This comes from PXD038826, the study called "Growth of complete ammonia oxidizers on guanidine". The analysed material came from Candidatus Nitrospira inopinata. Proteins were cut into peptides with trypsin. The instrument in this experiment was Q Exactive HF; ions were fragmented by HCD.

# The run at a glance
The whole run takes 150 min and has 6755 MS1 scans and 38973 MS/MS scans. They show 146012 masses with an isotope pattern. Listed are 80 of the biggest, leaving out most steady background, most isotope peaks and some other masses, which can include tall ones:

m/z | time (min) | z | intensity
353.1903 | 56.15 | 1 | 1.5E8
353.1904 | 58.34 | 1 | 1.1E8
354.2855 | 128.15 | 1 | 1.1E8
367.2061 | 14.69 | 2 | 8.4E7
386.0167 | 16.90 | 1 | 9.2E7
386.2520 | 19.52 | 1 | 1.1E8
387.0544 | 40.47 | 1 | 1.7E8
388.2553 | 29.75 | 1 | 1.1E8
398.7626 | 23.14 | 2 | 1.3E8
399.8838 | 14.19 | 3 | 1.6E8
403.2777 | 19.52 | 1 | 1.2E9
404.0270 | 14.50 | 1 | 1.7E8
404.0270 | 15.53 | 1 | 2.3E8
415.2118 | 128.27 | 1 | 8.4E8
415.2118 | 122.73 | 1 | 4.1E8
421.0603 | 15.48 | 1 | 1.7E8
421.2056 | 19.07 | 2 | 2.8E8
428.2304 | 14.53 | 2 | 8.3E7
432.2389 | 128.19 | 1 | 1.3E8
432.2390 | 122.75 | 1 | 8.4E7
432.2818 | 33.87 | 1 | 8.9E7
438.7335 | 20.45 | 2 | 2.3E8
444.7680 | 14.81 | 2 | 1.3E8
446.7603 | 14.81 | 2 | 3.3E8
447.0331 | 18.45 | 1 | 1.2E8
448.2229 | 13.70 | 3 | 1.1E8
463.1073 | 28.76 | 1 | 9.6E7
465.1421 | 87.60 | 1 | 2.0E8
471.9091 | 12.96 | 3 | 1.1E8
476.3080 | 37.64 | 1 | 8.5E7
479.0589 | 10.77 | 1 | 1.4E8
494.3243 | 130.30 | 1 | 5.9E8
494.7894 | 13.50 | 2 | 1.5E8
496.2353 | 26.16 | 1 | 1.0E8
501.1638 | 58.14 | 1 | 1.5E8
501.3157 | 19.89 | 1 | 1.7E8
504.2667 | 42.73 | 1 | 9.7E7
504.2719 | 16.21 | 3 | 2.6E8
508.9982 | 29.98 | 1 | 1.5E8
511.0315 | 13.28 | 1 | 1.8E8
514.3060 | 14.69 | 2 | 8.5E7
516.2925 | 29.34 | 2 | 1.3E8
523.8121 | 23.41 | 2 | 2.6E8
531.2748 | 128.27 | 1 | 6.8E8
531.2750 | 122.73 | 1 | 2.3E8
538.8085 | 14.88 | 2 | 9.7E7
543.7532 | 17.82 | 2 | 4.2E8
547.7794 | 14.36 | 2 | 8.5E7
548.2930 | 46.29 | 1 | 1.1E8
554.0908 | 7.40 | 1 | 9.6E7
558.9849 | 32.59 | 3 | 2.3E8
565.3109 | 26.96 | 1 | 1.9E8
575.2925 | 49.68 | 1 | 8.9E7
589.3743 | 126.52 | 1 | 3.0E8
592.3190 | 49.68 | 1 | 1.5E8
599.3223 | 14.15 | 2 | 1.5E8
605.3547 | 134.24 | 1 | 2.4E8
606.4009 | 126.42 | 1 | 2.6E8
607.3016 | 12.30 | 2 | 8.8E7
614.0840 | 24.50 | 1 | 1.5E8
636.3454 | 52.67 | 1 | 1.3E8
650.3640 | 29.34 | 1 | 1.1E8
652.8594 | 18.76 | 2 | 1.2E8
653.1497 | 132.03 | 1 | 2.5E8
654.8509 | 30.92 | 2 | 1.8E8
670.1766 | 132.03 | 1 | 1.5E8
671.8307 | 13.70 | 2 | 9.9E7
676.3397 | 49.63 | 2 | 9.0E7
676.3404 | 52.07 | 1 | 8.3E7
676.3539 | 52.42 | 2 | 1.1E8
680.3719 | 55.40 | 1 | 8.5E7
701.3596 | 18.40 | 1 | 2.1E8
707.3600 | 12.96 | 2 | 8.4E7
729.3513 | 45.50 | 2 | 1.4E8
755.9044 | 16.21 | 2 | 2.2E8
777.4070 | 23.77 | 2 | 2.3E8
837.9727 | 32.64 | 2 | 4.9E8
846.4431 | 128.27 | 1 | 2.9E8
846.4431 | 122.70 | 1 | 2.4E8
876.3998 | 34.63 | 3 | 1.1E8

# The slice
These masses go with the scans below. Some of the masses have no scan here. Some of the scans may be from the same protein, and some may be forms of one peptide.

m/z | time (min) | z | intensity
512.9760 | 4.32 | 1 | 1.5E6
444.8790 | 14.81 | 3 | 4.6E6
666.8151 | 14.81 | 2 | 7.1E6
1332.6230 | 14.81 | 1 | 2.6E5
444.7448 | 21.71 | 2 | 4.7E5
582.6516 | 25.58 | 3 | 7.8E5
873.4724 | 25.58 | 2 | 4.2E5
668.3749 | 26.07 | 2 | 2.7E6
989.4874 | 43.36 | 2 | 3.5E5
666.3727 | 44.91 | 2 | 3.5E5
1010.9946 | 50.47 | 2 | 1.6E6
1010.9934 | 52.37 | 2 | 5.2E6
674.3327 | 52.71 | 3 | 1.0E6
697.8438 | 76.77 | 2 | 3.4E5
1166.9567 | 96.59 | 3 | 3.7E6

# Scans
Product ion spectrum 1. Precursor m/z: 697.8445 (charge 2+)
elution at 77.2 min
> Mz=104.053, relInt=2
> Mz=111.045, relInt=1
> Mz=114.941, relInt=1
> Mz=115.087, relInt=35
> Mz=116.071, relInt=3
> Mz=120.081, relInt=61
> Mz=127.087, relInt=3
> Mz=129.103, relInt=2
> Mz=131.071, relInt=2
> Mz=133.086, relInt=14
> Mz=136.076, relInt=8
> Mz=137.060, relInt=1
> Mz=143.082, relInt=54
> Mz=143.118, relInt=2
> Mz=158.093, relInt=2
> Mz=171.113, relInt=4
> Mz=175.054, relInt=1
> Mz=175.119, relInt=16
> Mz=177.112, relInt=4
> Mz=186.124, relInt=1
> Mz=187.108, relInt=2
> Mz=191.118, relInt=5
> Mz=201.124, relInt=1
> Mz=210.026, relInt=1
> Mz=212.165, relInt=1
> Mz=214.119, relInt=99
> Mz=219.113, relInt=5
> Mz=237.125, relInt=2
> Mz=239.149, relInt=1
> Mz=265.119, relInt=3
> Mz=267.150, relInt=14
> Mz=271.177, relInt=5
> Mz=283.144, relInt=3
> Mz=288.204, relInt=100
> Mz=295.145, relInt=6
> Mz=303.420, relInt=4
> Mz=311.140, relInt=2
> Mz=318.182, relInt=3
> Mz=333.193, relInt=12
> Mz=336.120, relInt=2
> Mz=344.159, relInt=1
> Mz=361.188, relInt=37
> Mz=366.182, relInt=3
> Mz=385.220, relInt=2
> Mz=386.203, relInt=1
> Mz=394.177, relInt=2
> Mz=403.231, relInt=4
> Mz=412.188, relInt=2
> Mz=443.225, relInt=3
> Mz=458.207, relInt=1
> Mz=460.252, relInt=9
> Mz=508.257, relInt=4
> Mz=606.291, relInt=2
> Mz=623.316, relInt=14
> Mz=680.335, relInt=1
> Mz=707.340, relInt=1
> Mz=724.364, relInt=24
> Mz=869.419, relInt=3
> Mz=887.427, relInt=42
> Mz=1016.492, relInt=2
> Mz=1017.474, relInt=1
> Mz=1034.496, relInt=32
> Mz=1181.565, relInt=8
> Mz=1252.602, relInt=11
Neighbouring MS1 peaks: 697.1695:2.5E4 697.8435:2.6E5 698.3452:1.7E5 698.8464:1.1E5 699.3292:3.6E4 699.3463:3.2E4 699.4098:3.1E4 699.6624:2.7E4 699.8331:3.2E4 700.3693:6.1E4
Marked peaks:
175.12  y1 +R
288.20  y2 +L
403.23  y3 +D
460.25  y4 +G
623.32  y5 +Y
724.36  y6 +T
887.43  y7 +Y
1034.50  y8 +F
1181.57  y9 +F
1252.60  y10 +A
143.08  b1 +[Carbamyl]-V
214.12  b2 +A
361.19  b3 +F
508.26  b4 +F
158.09  y1-NH3
271.18  y2-NH3
385.22  y3-H2O
386.20  y3-NH3
443.23  y4-NH3
606.29  y5-NH3
707.34  y6-NH3
869.42  y7-H2O
1016.49  y8-H2O
1017.47  y8-NH3
115.09  a1
186.12  a2
333.19  a3
191.12  int. AF-CO
219.11  int. AF
237.13  int. YT-CO
265.12  int. YT
267.15  int. FF-CO
283.14  int. FY-CO
295.15  int. FF
311.14  int. FY
336.12  int. YGD
366.18  int. AFF
394.18  int. FYT-H2O
412.19  int. FYT
458.21  int. FFY
120.08  F immonium
136.08  Y immonium
Possible peptides:
* [Carbamyl]-VAFFYTYGDLR [90%]
Protein: Short chain amide porin (NITINOP_2921, A0A0S4KUZ2, Candidatus Nitrospira)

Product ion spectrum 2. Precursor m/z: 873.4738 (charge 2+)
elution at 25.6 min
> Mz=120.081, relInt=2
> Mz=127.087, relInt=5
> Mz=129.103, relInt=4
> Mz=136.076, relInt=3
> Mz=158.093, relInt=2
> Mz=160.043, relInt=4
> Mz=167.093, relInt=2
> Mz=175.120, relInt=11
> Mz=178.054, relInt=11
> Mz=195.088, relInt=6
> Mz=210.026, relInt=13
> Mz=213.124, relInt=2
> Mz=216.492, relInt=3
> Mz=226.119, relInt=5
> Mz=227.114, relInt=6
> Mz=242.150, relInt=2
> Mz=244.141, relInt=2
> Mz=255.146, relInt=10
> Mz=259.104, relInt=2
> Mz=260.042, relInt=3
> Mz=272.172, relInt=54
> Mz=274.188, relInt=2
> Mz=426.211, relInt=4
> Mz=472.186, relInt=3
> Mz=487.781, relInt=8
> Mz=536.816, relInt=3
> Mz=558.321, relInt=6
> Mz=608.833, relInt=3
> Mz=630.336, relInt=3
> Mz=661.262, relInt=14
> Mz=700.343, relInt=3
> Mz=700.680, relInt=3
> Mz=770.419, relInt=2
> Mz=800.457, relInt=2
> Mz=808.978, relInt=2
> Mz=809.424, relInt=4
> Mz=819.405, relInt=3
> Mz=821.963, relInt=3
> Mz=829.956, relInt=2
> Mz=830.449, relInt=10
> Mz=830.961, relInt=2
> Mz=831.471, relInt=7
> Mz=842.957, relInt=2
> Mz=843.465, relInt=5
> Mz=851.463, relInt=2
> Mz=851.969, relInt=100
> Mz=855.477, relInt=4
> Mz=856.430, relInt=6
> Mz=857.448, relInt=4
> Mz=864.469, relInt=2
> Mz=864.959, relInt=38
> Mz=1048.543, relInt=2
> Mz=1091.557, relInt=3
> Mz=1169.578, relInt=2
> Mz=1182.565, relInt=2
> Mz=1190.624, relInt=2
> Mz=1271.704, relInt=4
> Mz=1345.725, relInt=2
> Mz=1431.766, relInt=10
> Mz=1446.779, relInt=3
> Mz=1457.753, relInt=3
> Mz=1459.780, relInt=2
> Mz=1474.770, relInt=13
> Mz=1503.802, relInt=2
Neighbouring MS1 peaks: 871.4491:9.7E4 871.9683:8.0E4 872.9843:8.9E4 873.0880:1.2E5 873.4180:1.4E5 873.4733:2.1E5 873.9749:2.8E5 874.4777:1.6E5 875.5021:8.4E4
Marked peaks:
175.12  y1 +R
272.17  y2 +P
819.41  y7
1091.56  y9 +TK[Carbamyl]
1190.62  y10 +V
1431.77  y13 +GAI
829.96  y15^2+ +RA
244.14  b2 +SR
1345.73  b13
1474.77  b14 +E
158.09  y1-NH3
255.15  y2-NH3
227.11  b2-NH3
426.21  b5-NH3
1457.75  b14-NH3
1446.78  a14
864.47  prec-H2O^2+
864.96  prec-NH3^2+
242.15  int. GAI
Possible peptides:
* SRAGAIVTK[Carbamyl]SMTVEPR [90%]
Protein: Dihydroorotate dehydrogenase (pyrD, A0A0S4KTQ5, Candidatus Nitrospira)

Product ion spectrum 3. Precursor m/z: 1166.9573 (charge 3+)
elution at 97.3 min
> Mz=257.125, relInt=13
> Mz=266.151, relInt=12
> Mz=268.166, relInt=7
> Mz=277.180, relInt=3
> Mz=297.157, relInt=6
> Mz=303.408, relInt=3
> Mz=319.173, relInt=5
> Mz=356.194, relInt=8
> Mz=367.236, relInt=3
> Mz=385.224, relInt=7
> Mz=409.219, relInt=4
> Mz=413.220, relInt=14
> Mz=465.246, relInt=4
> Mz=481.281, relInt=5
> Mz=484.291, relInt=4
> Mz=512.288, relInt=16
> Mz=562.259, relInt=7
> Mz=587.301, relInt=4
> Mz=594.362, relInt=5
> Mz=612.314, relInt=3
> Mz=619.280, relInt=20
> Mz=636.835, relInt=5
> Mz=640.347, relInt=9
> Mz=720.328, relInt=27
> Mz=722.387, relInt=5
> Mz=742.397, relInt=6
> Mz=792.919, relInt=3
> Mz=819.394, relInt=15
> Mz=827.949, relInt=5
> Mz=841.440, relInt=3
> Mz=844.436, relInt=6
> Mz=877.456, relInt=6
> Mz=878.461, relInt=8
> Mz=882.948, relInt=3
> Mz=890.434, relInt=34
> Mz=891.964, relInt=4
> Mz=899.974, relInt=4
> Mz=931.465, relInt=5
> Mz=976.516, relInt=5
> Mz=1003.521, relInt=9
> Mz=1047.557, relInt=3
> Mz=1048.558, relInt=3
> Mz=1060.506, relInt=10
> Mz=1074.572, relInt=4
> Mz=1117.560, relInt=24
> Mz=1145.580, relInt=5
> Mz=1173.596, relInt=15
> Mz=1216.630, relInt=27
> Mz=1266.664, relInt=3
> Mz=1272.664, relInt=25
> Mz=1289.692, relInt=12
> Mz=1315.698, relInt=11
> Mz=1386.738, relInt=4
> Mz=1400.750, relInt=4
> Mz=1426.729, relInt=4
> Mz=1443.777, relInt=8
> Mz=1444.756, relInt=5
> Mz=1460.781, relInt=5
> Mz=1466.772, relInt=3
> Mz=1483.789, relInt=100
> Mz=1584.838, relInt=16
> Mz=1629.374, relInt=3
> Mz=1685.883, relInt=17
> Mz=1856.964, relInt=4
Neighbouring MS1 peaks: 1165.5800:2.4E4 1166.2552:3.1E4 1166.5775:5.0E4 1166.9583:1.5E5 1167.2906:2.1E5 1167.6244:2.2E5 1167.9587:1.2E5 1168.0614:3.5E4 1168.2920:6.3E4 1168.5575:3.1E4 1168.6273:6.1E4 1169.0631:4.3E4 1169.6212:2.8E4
Marked peaks: no ion series assigned
Possible peptides: not identified

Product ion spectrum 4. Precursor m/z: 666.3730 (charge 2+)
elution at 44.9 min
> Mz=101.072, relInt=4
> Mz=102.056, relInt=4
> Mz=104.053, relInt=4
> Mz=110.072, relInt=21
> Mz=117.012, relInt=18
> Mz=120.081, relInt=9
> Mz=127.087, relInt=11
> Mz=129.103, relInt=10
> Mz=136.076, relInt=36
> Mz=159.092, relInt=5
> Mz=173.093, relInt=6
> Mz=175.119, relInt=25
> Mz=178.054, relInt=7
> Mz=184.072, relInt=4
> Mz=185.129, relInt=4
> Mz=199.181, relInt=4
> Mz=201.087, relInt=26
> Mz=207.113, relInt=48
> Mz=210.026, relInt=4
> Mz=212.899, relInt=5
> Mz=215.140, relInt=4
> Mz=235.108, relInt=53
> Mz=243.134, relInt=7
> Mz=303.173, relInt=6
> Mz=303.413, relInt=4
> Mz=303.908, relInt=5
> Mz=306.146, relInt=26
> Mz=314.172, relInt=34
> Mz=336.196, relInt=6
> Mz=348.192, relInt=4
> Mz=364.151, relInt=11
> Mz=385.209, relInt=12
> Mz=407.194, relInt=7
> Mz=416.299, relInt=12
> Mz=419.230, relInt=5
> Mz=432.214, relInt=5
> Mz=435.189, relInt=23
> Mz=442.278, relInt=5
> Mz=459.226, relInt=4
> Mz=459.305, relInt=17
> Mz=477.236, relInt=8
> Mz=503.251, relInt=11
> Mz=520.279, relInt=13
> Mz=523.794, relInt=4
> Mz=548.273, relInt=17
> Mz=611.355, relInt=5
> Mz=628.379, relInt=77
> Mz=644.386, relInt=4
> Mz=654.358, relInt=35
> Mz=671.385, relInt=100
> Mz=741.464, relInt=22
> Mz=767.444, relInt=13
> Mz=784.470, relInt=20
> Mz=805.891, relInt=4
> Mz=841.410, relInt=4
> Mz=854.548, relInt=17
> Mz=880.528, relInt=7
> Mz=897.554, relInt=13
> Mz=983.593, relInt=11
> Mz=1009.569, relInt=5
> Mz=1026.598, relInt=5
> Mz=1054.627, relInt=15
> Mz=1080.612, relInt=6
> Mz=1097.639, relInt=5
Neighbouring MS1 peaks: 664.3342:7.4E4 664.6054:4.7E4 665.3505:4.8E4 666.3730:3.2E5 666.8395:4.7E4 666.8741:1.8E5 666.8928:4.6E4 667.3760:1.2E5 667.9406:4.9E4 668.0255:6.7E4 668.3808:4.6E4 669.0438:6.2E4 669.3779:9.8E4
Marked peaks:
175.12  y1 +R
459.31  y3 +LK[Carbamyl]
671.39  y5 +PD
336.20  y5^2+
784.47  y6 +I
897.55  y7 +L
1026.60  y8 +E
1097.64  y9 +A
235.11  b2 +AY
306.15  b3 +A
435.19  b4 +E
548.27  b5 +L
442.28  y3-NH3
654.36  y5-NH3
767.44  y6-NH3
880.53  y7-NH3
1009.57  y8-NH3
1080.61  y9-NH3
207.11  a2
407.19  a4
520.28  a5
173.09  int. AE-CO
201.09  int. AE
215.14  int. EL-CO
243.13  int. EL
314.17  int. AEL
364.15  int. YAE
477.24  int. YAEL
102.06  E immonium
136.08  Y immonium
Possible peptides:
* AYAELIPDLK[Carbamyl]R [90%]
Protein: Dihydroorotate dehydrogenase (pyrD, A0A0S4KTQ5, Candidatus Nitrospira)

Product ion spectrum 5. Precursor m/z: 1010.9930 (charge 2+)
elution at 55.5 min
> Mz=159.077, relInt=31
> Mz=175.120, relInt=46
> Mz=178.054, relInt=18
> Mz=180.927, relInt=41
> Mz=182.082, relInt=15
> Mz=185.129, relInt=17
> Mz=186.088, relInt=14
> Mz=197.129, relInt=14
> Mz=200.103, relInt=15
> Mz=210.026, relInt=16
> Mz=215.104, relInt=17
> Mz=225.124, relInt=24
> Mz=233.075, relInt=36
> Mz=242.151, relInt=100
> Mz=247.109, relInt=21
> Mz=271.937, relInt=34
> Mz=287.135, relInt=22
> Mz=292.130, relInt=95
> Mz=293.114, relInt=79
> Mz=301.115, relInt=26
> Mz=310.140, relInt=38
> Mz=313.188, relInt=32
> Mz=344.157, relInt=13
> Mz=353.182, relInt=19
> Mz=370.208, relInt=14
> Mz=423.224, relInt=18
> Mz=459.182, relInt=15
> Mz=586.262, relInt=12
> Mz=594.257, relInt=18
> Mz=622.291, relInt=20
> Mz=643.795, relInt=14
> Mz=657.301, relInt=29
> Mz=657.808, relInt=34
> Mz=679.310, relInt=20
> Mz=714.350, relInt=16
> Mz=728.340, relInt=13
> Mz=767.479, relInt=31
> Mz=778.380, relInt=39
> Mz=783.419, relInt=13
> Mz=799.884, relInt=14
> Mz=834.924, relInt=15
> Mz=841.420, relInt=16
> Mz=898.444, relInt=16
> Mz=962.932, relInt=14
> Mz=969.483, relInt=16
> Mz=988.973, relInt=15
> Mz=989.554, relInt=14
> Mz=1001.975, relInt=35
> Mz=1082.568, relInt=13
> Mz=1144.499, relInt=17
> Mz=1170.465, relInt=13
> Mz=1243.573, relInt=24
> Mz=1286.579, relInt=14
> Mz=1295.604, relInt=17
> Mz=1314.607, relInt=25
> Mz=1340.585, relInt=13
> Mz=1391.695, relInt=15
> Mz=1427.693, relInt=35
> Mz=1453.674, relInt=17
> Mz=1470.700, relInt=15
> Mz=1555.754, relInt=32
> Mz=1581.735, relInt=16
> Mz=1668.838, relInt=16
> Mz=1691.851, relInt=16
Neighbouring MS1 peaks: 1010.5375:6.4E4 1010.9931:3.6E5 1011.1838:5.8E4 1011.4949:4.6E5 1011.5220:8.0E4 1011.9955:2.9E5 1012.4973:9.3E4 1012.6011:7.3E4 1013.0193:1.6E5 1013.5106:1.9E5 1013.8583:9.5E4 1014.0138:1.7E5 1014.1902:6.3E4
Marked peaks: no ion series assigned
Possible peptides: not identified

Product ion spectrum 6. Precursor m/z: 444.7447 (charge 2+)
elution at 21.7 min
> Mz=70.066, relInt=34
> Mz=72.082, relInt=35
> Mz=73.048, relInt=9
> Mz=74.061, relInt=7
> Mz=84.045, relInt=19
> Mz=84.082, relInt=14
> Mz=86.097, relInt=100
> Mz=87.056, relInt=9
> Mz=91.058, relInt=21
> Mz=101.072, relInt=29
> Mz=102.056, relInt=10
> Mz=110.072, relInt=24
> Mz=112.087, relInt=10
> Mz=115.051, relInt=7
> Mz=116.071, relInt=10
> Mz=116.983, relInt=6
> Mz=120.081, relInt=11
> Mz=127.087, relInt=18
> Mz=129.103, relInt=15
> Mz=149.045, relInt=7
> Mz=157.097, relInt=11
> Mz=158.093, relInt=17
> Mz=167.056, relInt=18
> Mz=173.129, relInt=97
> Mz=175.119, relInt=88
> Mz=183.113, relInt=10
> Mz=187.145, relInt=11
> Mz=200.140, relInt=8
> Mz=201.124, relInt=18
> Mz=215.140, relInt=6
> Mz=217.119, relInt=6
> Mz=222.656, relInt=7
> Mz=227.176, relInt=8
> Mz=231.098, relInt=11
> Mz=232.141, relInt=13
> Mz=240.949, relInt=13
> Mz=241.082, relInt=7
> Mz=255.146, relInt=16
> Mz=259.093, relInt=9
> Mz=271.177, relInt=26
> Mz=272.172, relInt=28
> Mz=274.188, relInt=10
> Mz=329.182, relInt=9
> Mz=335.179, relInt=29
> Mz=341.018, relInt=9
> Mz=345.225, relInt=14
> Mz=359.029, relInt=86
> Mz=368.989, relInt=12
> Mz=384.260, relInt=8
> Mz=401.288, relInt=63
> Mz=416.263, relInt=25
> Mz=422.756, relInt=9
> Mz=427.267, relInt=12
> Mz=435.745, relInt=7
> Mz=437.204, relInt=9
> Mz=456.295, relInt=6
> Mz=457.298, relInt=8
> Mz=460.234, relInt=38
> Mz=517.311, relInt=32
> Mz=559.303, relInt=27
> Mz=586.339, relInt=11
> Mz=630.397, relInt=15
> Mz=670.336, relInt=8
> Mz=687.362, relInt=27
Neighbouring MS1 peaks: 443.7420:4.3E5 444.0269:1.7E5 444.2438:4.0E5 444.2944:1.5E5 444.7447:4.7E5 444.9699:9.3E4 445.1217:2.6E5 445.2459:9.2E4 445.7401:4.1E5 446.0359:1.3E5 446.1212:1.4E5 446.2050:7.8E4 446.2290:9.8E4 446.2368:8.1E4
Marked peaks:
175.12  y1 +R
232.14  y2 +G
345.23  y3 +L
416.26  y4 +A
517.31  y5 +T
630.40  y6 +L
259.09  b2 +EE
158.09  y1-NH3
241.08  b2-H2O
102.06  a1
231.10  a2
74.06  T immonium
84.05  E-H2O immonium
86.10  L/I immonium
112.09  R-NH3 immonium
Possible peptides:
* EELTALGR [95%]
Protein: Dihydroorotate dehydrogenase (pyrD, A0A0S4KTQ5, Candidatus Nitrospira)

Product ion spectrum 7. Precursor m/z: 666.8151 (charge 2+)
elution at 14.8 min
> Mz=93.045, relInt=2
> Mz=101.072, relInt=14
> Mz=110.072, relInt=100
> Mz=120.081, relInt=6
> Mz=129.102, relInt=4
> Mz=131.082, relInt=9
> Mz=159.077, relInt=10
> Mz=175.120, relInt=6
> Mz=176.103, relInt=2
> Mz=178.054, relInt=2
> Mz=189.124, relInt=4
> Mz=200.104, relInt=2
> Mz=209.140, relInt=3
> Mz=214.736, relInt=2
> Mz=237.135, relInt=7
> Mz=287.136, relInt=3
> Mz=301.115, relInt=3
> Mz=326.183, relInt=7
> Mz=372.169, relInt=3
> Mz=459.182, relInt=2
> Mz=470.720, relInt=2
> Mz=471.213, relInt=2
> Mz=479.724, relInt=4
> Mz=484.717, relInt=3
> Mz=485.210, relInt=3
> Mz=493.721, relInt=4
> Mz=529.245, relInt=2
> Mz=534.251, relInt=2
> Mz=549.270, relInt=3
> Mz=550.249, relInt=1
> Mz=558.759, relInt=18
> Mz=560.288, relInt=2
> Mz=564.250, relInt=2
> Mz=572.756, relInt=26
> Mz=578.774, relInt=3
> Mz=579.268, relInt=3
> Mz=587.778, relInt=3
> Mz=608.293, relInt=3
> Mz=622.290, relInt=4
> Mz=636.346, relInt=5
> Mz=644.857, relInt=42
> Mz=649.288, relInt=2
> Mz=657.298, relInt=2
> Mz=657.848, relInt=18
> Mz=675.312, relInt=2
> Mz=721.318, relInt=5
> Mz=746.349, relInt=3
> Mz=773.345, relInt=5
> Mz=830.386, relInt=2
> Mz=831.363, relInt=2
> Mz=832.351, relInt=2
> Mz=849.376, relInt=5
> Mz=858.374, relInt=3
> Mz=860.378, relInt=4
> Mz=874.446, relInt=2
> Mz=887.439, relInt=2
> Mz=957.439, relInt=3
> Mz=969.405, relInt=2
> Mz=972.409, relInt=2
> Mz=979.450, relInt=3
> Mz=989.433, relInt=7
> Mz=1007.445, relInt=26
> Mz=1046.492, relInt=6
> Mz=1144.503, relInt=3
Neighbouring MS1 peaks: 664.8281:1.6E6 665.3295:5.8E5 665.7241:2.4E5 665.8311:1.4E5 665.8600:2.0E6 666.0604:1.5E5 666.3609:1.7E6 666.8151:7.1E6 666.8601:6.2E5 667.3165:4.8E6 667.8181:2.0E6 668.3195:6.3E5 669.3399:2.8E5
Marked peaks:
189.12  y2 +VA
326.18  y3 +H
560.29  y5 +SF
675.31  y6 +D
746.35  y7 +A
874.45  y8 +K
1046.49  y10 +GD
587.78  y11^2+ +Q
159.08  b2 +SA
287.14  b3 +Q
459.18  b5 +GD
773.35  b8 +KAD
860.38  b9 +S
1007.45  b10 +F
1144.50  b11 +H
572.76  b11^2+
622.29  b12^2+ +V
657.30  y6-H2O
578.77  y11-H2O^2+
579.27  y11-NH3^2+
989.43  b10-H2O
131.08  a2
979.45  a10
200.10  int. AQ
209.14  int. HV-CO
237.14  int. HV
301.12  int. QGD
372.17  int. SFH
101.07  Q immonium
110.07  H immonium
120.08  F immonium
Possible peptides:
* SAQGDKADSFHVA [99%]
Protein: Short chain amide porin (NITINOP_2921, A0A0S4KUZ2, Candidatus Nitrospira)

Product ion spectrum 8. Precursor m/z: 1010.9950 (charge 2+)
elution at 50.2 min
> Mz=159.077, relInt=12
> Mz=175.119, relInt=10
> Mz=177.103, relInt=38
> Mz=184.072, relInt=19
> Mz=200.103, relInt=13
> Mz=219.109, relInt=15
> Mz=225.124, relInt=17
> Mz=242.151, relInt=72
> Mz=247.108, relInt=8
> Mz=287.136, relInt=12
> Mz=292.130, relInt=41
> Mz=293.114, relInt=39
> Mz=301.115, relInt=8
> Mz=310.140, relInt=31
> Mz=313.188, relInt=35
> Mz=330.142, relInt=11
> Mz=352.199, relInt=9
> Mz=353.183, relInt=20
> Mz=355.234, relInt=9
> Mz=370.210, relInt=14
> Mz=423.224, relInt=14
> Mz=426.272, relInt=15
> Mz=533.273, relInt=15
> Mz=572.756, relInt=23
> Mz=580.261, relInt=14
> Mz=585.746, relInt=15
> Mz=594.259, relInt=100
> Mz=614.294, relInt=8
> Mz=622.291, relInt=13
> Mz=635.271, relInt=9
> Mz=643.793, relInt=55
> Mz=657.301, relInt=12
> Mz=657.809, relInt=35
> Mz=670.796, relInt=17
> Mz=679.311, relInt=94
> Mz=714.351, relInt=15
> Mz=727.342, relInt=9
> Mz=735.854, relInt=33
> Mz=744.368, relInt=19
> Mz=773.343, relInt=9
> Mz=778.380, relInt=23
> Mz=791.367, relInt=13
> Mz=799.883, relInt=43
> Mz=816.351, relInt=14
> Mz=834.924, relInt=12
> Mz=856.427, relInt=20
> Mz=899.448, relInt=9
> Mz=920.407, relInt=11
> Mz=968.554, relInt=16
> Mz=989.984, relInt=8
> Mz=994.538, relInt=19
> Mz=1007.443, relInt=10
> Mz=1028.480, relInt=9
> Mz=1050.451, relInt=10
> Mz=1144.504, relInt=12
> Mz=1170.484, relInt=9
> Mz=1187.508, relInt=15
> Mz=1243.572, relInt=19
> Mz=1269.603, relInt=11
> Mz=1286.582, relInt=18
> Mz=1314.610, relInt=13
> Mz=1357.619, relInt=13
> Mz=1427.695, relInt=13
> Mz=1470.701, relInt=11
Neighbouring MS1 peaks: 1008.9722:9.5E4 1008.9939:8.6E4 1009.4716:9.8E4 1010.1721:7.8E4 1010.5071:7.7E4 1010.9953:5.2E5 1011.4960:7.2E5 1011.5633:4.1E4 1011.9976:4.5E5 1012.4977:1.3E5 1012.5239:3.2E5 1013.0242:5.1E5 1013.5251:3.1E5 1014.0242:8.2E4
Marked peaks: no ion series assigned
Possible peptides: no reliable match

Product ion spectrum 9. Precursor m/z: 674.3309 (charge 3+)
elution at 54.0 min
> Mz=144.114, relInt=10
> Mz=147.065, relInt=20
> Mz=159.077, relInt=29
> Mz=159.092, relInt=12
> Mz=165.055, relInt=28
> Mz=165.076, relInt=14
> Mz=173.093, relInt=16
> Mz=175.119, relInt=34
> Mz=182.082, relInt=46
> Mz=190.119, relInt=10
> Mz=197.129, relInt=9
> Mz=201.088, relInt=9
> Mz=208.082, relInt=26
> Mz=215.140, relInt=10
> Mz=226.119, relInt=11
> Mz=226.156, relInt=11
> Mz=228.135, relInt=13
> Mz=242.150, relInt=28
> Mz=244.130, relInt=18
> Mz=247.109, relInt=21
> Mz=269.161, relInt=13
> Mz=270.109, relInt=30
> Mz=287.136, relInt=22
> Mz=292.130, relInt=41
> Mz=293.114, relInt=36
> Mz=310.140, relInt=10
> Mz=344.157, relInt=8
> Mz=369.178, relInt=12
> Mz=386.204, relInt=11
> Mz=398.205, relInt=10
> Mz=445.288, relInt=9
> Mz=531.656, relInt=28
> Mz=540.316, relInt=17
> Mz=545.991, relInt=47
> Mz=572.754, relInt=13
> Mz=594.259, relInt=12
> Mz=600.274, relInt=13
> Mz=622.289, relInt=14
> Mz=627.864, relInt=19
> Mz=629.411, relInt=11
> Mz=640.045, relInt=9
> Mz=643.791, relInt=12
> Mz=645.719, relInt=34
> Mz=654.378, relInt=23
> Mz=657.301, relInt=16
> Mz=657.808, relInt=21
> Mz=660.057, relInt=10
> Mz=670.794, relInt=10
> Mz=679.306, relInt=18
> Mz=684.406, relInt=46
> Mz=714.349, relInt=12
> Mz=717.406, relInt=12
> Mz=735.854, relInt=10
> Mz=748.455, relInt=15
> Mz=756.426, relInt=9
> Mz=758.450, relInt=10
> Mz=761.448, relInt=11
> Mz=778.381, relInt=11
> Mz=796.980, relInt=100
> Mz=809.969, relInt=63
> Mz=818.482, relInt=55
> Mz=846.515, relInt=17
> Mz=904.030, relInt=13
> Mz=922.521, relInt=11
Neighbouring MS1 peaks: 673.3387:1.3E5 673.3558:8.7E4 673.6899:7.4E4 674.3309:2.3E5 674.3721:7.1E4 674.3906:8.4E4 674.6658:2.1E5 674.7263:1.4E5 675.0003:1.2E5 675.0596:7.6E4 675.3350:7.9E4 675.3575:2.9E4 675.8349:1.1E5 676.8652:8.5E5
Marked peaks:
182.08  y1 +Y
310.14  y2 +Q
159.08  b2 +SA
287.14  b3 +Q
344.16  b4 +G
594.26  b11^2+
643.79  b12^2+ +V
679.31  b13^2+ +A
735.85  b14^2+ +L
292.13  y2-H2O
293.11  y2-NH3
270.11  b3-NH3
670.79  b13-NH3^2+
Possible peptides:
* SAQGDK[Carbamyl]ADSFHVALQLQY [65%]
* something else [35%]
Protein: Short chain amide porin (NITINOP_2921, A0A0S4KUZ2, Candidatus Nitrospira), if the peptide is right

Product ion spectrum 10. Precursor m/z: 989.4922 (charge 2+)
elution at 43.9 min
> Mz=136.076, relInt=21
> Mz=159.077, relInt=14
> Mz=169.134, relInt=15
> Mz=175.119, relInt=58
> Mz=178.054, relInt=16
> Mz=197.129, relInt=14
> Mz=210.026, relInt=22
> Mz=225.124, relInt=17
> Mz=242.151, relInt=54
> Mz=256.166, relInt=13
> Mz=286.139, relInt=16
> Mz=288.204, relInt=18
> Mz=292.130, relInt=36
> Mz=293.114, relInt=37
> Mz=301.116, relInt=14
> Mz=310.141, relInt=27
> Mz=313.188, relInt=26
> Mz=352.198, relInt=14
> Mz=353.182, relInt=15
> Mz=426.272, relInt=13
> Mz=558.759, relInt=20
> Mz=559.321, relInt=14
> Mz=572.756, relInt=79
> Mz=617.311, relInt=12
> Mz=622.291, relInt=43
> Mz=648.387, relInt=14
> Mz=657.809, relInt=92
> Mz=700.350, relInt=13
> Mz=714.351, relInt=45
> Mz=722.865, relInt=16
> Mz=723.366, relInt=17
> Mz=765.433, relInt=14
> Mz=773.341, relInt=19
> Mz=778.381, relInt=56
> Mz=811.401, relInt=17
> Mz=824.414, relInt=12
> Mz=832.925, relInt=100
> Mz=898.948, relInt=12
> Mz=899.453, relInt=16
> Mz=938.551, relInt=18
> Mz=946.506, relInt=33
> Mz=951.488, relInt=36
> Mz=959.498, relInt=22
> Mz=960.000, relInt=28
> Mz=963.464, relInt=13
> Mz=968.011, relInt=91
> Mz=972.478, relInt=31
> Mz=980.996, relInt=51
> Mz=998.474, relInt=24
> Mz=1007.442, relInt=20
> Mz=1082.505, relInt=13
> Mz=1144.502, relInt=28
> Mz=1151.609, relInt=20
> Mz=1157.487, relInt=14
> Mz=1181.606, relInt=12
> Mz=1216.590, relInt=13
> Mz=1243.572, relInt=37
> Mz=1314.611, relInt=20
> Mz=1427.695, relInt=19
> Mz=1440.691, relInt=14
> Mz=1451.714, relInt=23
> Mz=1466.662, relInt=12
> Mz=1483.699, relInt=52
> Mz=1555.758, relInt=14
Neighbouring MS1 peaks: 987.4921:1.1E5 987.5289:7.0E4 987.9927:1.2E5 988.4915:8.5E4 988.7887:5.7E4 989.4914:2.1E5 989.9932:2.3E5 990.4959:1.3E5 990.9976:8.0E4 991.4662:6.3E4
Relative to scan 7, the neutral mass is about 645.35 Da heavier. Recurring here: that scan's b2, b8, b10, b11, b11^2+ and b12^2+.
Marked peaks:
310.14  y2 +QY
159.08  b2 +SA
773.34  b8
1007.44  b10 +SF
1144.50  b11 +H
572.76  b11^2+
1243.57  b12 +V
622.29  b12^2+
1314.61  b13 +A
657.81  b13^2+
1427.70  b14 +L
714.35  b14^2+
1555.76  b15 +Q
778.38  b15^2+
898.95  b17^2+ +LQ
292.13  y2-H2O
293.11  y2-NH3
301.12  int. QGD
313.19  int. ALQ
426.27  int. ALQL
136.08  Y immonium
899.45  b17^2+ 13C
Possible peptides:
* SAQGDKADSFHVALQLQY [99%]
Protein: Short chain amide porin (NITINOP_2921, A0A0S4KUZ2, Candidatus Nitrospira)

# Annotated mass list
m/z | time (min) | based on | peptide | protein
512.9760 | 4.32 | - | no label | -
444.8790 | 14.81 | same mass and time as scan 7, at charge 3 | SAQGDKADSFHVA | Short chain amide porin (A0A0S4KUZ2)
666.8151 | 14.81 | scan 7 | SAQGDKADSFHVA | Short chain amide porin (A0A0S4KUZ2)
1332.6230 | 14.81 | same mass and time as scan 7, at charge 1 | SAQGDKADSFHVA | Short chain amide porin (A0A0S4KUZ2)
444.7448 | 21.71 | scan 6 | EELTALGR | pyrD
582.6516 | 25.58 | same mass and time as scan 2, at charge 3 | SRAGAIVTK[Carbamyl]SMTVEPR | pyrD
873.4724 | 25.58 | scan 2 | SRAGAIVTK[Carbamyl]SMTVEPR | pyrD
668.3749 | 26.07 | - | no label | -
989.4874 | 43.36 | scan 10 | SAQGDKADSFHVALQLQY | Short chain amide porin (A0A0S4KUZ2)
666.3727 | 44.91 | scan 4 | AYAELIPDLK[Carbamyl]R | pyrD
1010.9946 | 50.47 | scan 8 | no label | -
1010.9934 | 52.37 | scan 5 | no label | -
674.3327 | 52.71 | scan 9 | SAQGDK[Carbamyl]ADSFHVALQLQY (uncertain) | Short chain amide porin (A0A0S4KUZ2), if the peptide is right
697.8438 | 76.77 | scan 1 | [Carbamyl]-VAFFYTYGDLR | Short chain amide porin (A0A0S4KUZ2)
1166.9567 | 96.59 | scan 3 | no label | -

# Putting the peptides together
- Scans 1, 7 and 10: 3 peptides of Short chain amide porin (NITINOP_2921, A0A0S4KUZ2, Candidatus Nitrospira). These scans cover residues 399-409 and 418-435 of its 435 residues. Scan 9 may belong here too.
- Scans 2, 4 and 6: 3 peptides of Dihydroorotate dehydrogenase (pyrD, A0A0S4KTQ5, Candidatus Nitrospira). These scans cover residues 29-52 and 80-90 of its 309 residues.